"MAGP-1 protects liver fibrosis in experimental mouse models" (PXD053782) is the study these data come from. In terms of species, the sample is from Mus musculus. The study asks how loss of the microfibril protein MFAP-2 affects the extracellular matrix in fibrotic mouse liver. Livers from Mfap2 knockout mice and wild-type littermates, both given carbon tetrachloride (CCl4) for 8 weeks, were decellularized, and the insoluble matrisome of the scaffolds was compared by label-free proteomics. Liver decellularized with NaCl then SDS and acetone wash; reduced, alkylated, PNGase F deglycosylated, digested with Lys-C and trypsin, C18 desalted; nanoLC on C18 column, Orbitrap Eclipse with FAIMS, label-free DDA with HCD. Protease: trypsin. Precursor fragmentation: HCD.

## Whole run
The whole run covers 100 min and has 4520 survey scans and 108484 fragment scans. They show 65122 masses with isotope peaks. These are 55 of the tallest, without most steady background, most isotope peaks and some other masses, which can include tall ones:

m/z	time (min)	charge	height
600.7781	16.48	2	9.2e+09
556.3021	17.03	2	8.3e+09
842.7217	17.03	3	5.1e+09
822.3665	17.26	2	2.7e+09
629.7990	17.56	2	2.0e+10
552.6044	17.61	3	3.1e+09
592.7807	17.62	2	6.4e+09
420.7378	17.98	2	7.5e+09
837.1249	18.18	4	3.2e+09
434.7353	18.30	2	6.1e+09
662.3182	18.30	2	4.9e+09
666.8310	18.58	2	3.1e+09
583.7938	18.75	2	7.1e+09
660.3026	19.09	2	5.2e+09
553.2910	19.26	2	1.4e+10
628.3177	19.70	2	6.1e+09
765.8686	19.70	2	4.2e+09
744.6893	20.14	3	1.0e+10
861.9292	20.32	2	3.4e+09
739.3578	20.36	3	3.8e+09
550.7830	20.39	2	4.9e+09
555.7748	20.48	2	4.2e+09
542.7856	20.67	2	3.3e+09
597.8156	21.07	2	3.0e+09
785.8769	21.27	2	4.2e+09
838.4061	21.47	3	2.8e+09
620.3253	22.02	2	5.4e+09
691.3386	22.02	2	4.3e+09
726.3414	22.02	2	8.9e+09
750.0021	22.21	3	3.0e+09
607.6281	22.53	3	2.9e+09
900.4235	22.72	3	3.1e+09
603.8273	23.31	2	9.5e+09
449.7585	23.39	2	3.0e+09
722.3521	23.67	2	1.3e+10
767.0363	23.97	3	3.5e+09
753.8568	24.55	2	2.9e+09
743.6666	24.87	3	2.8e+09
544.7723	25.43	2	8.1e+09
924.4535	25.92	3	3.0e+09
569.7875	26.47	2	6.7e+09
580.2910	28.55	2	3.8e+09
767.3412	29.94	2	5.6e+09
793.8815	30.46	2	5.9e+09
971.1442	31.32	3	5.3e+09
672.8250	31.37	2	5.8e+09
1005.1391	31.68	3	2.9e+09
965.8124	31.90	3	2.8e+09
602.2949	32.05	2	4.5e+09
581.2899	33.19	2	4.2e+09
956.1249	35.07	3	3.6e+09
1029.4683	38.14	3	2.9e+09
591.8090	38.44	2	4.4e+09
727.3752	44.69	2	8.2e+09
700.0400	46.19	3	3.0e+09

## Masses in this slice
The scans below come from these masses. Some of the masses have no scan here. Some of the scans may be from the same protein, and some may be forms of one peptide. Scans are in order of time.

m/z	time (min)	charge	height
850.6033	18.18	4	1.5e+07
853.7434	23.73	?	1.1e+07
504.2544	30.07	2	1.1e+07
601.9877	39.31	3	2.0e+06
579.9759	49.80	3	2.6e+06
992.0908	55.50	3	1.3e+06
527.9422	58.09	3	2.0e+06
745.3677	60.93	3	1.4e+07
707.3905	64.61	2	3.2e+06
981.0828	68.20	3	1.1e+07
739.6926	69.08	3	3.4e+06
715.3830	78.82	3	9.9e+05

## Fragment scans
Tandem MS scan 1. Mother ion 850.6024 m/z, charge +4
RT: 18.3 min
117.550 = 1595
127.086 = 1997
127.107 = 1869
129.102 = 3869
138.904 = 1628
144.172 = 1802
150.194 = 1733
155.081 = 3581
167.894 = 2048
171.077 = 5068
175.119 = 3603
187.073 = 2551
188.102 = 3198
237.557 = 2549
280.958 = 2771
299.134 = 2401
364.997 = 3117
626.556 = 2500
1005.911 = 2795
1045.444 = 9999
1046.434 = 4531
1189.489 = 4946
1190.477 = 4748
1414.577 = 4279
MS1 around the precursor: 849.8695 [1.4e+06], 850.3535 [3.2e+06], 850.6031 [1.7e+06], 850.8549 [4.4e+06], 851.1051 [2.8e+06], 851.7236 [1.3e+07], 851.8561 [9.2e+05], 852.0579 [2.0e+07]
Interpretation: none found

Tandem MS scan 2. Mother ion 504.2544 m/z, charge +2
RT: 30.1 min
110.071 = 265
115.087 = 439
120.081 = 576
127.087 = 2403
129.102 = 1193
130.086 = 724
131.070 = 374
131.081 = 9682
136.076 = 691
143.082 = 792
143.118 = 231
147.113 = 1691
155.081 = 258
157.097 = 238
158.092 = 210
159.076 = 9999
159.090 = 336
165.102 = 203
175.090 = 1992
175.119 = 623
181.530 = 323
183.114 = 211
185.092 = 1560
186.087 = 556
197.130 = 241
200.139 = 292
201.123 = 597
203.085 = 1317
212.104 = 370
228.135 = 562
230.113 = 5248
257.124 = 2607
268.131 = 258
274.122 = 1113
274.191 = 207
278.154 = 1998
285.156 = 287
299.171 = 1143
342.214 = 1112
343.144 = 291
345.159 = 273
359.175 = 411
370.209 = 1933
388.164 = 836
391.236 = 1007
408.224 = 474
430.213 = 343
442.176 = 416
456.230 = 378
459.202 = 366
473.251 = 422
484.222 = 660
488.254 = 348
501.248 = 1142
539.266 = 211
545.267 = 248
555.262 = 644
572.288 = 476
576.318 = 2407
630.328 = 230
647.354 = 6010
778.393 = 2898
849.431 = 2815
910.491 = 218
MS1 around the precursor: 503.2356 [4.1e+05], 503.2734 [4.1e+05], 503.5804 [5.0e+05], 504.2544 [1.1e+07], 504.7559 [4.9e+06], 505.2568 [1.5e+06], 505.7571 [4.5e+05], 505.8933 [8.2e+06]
Interpretation: SAAMAANLMK
Posterior probability: 0.99
Fragment ions: 115.087 = AA-CO internal, 129.102 = y1-H2O, 130.086 = y1-NH3, 131.081 = a2, 143.082 = AA internal, 147.113 = y1, 158.092 = AN-CO internal, 159.076 = b2, 175.090 = AM-CO internal, 186.087 = AN internal, 200.139 = NL-CO internal, 203.085 = AM internal, 212.104 = b3-H2O, 228.135 = NL internal, 230.113 = b3, 257.124 = AAN internal, 274.122 = AAM internal, 278.154 = y2, 299.171 = ANL internal, 343.144 = b4-H2O, 345.159 = AAMA internal, 359.175 = NLM internal, 370.209 = AANL internal, 388.164 = MAAN internal, 391.236 = y3, 430.213 = ANLM internal, 488.254 = y4-NH3, 576.318 = y5, 630.328 = y6-NH3, 647.354 = y6, 778.393 = y7, 849.431 = y8

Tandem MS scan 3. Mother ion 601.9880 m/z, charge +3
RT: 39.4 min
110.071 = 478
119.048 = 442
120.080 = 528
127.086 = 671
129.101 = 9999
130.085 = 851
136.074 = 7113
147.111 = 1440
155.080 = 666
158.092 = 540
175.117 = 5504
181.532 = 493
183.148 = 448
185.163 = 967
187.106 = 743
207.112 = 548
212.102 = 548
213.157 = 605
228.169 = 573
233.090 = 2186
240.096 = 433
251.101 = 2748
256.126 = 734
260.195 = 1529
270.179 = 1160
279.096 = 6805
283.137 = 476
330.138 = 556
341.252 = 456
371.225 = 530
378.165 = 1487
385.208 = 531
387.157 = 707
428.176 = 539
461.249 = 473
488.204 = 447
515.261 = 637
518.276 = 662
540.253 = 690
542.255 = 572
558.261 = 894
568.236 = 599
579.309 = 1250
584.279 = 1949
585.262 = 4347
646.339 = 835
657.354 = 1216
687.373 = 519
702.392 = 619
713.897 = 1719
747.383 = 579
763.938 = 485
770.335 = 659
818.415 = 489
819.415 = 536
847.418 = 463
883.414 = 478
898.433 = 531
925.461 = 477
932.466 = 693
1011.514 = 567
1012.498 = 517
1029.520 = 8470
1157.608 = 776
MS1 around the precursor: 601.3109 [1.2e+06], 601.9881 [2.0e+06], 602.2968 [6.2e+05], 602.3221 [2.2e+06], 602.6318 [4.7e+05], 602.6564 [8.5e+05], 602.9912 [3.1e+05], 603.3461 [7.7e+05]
Interpretation: YDVLGVKPNATQEELK
Posterior probability: 0.99
Fragment ions: 129.101 = y1-H2O, 130.085 = y1-NH3, 136.074 = imm Y, 147.111 = y1, 185.163 = VL-CO internal, 212.102 = PN internal, 213.157 = VL internal, 228.169 = VK internal, 251.101 = a2, 260.195 = y2, 270.179 = VLG internal, 279.096 = b2, 283.137 = PNA internal, 371.225 = y3-H2O, 378.165 = b3, 385.208 = DVLG internal, 515.261 = y9(2+), 518.276 = y4, 579.309 = y10(2+), 646.339 = y5, 657.354 = y12(2+), 713.897 = y13(2+), 747.383 = y6, 818.415 = y7, 932.466 = y8, 1011.514 = y9-H2O, 1012.498 = y9-NH3, 1029.520 = y9, 1157.608 = y10

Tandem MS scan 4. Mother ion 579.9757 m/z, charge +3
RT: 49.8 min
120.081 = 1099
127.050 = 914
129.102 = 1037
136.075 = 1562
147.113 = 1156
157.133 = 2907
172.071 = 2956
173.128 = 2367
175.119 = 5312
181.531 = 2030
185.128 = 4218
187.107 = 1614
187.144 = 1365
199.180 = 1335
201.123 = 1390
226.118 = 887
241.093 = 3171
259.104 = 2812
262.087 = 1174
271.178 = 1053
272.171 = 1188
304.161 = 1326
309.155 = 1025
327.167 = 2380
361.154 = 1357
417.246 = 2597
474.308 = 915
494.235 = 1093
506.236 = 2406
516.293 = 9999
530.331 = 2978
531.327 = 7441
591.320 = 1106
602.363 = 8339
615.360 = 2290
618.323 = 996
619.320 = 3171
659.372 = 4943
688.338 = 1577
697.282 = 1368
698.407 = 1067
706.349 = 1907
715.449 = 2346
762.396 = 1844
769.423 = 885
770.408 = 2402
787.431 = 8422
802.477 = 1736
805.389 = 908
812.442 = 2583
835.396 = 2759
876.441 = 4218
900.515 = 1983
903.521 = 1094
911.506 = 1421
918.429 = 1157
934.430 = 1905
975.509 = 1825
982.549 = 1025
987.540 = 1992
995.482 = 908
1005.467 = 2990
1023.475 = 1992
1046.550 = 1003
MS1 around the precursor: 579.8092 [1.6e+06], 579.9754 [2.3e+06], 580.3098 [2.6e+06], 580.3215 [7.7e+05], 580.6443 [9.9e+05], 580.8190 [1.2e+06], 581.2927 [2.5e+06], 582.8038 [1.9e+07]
Interpretation: RDAYISETSIAGSVLR
Posterior probability: 0.99
Fragment ions: 136.075 = imm Y, 175.119 = y1, 271.178 = y2-NH3, 474.308 = y4, 506.236 = b4, 531.327 = y5, 602.363 = y6, 619.320 = b5, 688.338 = b6-H2O, 706.349 = b6, 715.449 = y7, 802.477 = y8, 835.396 = b7, 903.521 = y9, 918.429 = b8-H2O, 995.482 = a9, 1005.467 = b9-H2O, 1023.475 = b9
Another precursor seems to contribute: GNSLQEILER, charge 2, m/z 579.81; its peaks: 172.071 = b2, 259.104 = b3, 304.161 = y2, 417.246 = y3, 530.331 = y4, 659.372 = y5, 787.431 = y6, 900.515 = y7

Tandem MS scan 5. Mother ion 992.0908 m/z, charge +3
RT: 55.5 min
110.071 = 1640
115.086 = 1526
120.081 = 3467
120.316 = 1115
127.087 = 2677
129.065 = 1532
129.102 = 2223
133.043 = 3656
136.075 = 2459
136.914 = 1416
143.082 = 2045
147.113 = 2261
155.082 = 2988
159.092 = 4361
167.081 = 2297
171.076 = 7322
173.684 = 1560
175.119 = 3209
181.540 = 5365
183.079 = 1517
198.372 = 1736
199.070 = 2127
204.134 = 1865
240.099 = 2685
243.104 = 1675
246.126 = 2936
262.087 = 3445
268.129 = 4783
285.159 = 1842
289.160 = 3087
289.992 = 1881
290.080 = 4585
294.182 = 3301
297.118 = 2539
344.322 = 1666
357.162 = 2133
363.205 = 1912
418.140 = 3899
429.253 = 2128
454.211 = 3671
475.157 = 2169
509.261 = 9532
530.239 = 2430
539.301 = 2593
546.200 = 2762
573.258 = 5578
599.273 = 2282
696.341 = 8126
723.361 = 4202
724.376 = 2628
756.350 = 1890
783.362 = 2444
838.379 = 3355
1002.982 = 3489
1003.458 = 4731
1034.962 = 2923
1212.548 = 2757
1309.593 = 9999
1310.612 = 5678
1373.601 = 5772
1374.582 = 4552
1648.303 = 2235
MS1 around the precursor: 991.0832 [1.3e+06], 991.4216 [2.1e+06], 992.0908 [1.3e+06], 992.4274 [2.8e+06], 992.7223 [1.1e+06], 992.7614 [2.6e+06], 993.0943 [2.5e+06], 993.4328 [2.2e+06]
Interpretation: C(+57.02)EQGAWSSPPVC(+57.02)LEPC(+57.02)TIDVDHM(+15.99)NR
Posterior probability: 0.90
Fragment ions: 110.071 = imm H, 133.043 = a1, 159.092 = imm W, 175.119 = y1, 262.087 = a2, 289.160 = y2, 290.080 = b2, 294.182 = PPV internal, 418.140 = b3, 454.211 = PPVC(+57.02) internal, 475.157 = b4, 509.261 = y4-CH4SO, 546.200 = b5, 573.258 = y4, 696.341 = PPVC(+57.02)LE internal, 838.379 = y7-CH4SO, 1034.962 = y17(2+), 1212.548 = y10-CH4SO, 1309.593 = y11-CH4SO, 1373.601 = y11

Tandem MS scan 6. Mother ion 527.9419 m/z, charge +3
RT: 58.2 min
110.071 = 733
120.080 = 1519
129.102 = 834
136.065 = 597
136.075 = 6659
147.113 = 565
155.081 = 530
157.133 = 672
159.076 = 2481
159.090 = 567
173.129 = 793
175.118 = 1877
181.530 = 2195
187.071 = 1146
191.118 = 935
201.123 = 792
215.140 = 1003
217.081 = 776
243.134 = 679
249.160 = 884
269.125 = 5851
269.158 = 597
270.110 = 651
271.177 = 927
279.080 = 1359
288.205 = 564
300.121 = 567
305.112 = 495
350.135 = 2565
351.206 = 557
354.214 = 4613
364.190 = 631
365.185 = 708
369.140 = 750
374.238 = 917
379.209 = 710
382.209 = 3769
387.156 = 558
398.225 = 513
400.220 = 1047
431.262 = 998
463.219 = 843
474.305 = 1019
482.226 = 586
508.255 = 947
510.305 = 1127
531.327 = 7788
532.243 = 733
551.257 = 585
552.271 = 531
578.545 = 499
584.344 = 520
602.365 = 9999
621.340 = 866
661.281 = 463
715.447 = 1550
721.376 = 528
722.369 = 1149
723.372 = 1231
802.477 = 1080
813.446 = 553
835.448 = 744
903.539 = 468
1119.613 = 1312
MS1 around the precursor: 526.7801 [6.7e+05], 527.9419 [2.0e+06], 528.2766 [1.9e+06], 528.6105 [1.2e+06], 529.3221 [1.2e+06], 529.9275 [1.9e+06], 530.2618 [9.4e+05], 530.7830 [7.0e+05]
Compared with scan 4, this peptide measures about 156.10 Da lighter. Shared peaks include that scan's y1, y4, y5, y6, y7, y8 and y9. Shifted by that mass: scan 4's b4 to 350.135 (b3 here), b5 to 463.219 (b4 here).
Interpretation: DAYISETSIAGSVLR
Posterior probability: 0.99
Fragment ions: 136.075 = imm Y, 159.076 = a2, 173.129 = IS-CO internal, 175.118 = y1, 187.071 = b2, 201.123 = IS internal, 217.081 = SE internal, 271.177 = y2-NH3, 288.205 = y2, 350.135 = b3, 364.190 = YIS internal, 463.219 = b4, 474.305 = y4, 531.327 = y5, 532.243 = b5-H2O, 584.344 = y6-H2O, 602.365 = y6, 661.281 = b6-H2O, 715.447 = y7, 802.477 = y8, 903.539 = y9, 1119.613 = y11

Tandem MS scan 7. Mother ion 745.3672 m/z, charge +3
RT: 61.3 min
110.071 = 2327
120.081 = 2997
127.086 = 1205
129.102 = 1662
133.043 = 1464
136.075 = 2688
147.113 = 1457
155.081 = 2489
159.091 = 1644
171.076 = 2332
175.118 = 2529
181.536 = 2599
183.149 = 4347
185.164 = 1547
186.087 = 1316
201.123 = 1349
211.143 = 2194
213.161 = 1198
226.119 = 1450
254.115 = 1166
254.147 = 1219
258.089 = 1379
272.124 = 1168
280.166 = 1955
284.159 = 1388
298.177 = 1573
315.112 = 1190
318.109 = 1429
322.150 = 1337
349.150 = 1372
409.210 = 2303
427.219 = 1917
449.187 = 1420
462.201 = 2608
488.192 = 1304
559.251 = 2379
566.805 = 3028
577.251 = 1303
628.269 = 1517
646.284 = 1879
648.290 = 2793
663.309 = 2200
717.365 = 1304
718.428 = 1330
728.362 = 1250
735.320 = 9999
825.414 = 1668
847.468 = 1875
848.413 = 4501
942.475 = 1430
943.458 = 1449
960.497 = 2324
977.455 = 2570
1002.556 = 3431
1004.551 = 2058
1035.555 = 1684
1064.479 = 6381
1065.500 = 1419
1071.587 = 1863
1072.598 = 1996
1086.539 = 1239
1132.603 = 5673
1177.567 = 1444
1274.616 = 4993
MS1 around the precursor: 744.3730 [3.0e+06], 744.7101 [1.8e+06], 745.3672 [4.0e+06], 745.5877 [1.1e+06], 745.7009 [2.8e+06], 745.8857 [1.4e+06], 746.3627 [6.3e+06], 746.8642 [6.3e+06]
Interpretation: QGYNLSPSIPLSEISAQC(+57.02)NR
Posterior probability: 0.99
Fragment ions: 133.043 = imm C(cam), 136.075 = imm Y, 175.118 = y1, 186.087 = b2, 254.115 = SPS-H2O internal, 272.124 = SPS internal, 280.166 = LSP-H2O internal, 298.177 = LSP internal, 349.150 = b3, 427.219 = PLSE internal, 449.187 = y3, 559.251 = b5-NH3, 577.251 = y4, 646.284 = b6-NH3, 648.290 = y5, 663.309 = b6, 735.320 = y6, 848.413 = y7, 942.475 = b9-H2O, 977.455 = y8, 1064.479 = y9, 1177.567 = y10, 1274.616 = y11

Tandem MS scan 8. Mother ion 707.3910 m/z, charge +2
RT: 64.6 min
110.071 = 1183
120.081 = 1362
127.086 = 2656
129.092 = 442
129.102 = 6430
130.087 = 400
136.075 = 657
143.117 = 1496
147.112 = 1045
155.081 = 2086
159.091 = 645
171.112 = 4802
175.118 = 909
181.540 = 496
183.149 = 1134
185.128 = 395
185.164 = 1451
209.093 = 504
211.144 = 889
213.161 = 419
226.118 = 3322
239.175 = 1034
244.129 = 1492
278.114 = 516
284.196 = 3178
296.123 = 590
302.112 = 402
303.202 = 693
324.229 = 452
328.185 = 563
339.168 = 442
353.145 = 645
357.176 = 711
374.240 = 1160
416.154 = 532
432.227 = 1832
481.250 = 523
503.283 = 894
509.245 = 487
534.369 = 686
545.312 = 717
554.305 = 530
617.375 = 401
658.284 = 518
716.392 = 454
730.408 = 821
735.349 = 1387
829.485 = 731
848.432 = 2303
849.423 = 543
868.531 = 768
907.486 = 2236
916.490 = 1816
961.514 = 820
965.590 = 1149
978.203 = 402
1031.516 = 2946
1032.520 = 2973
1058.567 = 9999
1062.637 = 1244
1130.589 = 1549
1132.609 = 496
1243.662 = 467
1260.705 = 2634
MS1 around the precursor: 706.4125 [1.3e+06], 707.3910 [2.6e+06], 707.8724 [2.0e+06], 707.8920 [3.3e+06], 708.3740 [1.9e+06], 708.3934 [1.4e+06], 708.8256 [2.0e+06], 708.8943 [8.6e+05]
Interpretation: VALVDWNLEAGVK
Posterior probability: 0.99
Fragment ions: 129.102 = y1-H2O, 130.087 = y1-NH3, 143.117 = a2, 147.112 = y1, 159.091 = imm W, 171.112 = b2, 284.196 = b3, 303.202 = y3, 328.185 = LVD internal, 339.168 = NLE-H2O internal, 357.176 = NLE internal, 374.240 = y4, 416.154 = DWN internal, 503.283 = y5, 730.408 = y7, 916.490 = y8, 1031.516 = y9, 1032.520 = y9 iso1, 1130.589 = y10, 1243.662 = y11

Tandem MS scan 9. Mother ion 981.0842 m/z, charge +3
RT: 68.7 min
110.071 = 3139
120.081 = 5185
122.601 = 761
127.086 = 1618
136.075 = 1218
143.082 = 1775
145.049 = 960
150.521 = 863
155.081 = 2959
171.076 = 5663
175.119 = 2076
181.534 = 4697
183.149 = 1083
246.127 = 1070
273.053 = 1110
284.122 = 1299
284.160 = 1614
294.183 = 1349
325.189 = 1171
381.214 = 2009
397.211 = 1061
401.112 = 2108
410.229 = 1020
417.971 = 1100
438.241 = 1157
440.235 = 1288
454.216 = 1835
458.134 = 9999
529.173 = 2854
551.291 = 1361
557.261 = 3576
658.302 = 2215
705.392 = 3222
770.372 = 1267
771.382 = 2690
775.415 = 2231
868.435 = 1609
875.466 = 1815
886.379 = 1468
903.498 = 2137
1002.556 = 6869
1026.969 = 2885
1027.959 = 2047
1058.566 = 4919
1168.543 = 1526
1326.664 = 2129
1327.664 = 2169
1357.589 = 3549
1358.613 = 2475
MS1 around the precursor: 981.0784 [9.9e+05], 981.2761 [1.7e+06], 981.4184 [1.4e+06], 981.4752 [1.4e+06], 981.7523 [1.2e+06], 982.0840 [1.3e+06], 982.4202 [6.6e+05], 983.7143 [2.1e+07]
Interpretation: C(+39.99)EQGAWSSPPVC(+57.02)LEPC(+57.02)TIDVDHMNR
Posterior probability: 0.40
Also possible: anything else 0.60
Fragment ions: 110.071 = imm H, 175.119 = y1, 273.053 = b2, 294.183 = PPV internal, 381.214 = SPPV internal, 401.112 = b3, 458.134 = b4, 529.173 = b5, 557.261 = y4, 886.379 = y7, 1026.969 = y17(2+), 1357.589 = y11

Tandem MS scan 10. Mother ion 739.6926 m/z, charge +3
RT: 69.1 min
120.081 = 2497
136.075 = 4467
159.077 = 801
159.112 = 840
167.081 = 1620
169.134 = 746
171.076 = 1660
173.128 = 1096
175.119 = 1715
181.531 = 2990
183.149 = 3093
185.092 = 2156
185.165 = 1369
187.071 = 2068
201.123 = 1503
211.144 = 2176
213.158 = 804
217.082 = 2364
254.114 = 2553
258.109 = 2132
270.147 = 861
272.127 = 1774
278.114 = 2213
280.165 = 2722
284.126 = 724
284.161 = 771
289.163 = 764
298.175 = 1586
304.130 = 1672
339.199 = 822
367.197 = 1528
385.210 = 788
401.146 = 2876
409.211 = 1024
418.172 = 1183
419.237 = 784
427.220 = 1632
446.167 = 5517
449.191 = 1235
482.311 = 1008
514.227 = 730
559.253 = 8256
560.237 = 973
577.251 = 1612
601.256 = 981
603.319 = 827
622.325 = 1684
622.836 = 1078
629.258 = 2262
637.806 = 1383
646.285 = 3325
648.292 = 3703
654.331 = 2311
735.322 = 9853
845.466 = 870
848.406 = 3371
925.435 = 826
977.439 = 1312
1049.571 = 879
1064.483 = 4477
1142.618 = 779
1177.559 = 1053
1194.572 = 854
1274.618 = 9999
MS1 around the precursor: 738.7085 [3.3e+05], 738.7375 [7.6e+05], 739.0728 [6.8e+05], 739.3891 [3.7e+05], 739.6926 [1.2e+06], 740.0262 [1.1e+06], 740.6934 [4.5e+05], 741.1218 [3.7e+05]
Against scan 7, the neutral mass is about 17.02 Da lighter. Recurring here: that scan's y4, y5, y6, y7, y8, y9, y10 and y11. Moved by the same mass: that scan's b6 to 646.285.
Interpretation: (-17.03)-QGYNLSPSIPLSEISAQC(+57.02)NR
Posterior probability: 0.99
Fragment ions: 136.075 = imm Y, 159.077 = SA internal, 167.081 = SP-H2O internal, 173.128 = LS-CO internal, 175.119 = y1, 183.149 = IP-CO internal, 185.092 = SP internal, 201.123 = LS internal, 211.144 = IP internal, 217.082 = SE internal, 254.114 = SPS-H2O internal, 272.127 = SPS internal, 278.114 = YN internal, 280.165 = LSP-H2O internal, 289.163 = y2, 298.175 = LSP internal, 304.130 = a3, 385.210 = LSPS internal, 418.172 = a4, 427.220 = PLSE internal, 446.167 = b4, 449.191 = y3, 559.253 = b5, 577.251 = y4, 629.258 = b6-NH3, 637.806 = y11(2+), 646.285 = b6, 648.292 = y5, 735.322 = y6, 848.406 = y7, 925.435 = b9-H2O, 977.439 = y8, 1064.483 = y9, 1177.559 = y10, 1274.618 = y11

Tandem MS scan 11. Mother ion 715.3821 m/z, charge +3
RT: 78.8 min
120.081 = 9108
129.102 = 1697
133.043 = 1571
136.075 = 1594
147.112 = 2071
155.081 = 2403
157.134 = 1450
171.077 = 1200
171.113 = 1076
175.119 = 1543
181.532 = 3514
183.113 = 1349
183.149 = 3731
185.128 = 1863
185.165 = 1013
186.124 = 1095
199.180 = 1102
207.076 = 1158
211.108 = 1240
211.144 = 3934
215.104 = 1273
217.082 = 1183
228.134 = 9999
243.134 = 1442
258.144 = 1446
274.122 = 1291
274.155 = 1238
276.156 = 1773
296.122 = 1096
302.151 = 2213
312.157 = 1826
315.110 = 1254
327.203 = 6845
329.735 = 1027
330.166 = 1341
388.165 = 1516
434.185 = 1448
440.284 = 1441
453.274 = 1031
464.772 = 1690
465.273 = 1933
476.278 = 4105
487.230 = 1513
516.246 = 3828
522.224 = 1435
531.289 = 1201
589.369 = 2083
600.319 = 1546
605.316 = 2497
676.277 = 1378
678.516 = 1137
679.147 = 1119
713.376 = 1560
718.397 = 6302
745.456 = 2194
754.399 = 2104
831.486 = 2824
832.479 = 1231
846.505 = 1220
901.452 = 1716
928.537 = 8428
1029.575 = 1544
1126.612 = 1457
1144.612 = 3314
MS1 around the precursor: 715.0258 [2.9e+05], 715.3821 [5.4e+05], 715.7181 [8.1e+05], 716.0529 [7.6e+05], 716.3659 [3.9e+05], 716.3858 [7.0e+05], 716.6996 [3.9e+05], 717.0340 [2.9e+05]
Interpretation: LNVIC(+57.02)PGFVDTPILESIEK
Posterior probability: 0.99
Fragment ions: 120.081 = imm F, 129.102 = y1-H2O, 133.043 = imm C(cam), 147.112 = y1, 155.081 = PG internal, 183.149 = PI-CO internal, 211.108 = b2-NH3, 211.144 = PI internal, 215.104 = VD internal, 217.082 = DT internal, 228.134 = b2, 243.134 = LE internal, 258.144 = y2-H2O, 274.122 = IC(+57.02) internal, 276.156 = y2, 302.151 = PGF internal, 312.157 = LES-H2O internal, 315.110 = C(+57.02)PG internal, 327.203 = b3, 330.166 = LES internal, 440.284 = b4, 453.274 = PILE internal, 464.772 = y8(2+), 465.273 = y8(2+) iso1, 476.278 = y4, 516.246 = PGFVD internal, 600.319 = b5, 605.316 = y5, 718.397 = y6, 754.399 = b7, 831.486 = y7, 901.452 = b8, 928.537 = y8, 1029.575 = y9, 1126.612 = y10-H2O, 1144.612 = y10

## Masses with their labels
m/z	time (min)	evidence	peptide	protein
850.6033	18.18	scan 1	unassigned	-
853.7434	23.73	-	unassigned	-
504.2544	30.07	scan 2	SAAMAANLMK	Hpgd
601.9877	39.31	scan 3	YDVLGVKPNATQEELK	Dnaja1
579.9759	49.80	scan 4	RDAYISETSIAGSVLR	F13b
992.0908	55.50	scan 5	C(+57.02)EQGAWSSPPVC(+57.02)LEPC(+57.02)TIDVDHM(+15.99)NR	F13b
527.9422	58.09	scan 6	DAYISETSIAGSVLR	F13b
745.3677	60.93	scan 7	QGYNLSPSIPLSEISAQC(+57.02)NR	F13b
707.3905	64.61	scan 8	VALVDWNLEAGVK	Hpgd
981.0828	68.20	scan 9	C(+39.99)EQGAWSSPPVC(+57.02)LEPC(+57.02)TIDVDHMNR (only a guess)	F13b, if the peptide is right
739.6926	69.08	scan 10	(-17.03)-QGYNLSPSIPLSEISAQC(+57.02)NR	F13b
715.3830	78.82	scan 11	LNVIC(+57.02)PGFVDTPILESIEK	Hpgd

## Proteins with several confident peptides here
- Scans 2, 8 and 11: 3 peptides of 15-hydroxyprostaglandin dehydrogenase [NAD(+)] (Hpgd, Q8VCC1). These scans cover residues 32-44, 164-173 and 178-196 of its 269 residues.
- Scans 4, 5, 6, 7 and 10: 4 peptides of Coagulation factor XIII B chain (F13b, Q07968). These scans cover residues 440-464, 489-508 and 619-634 of its 669 residues. Scan 9 may belong here too.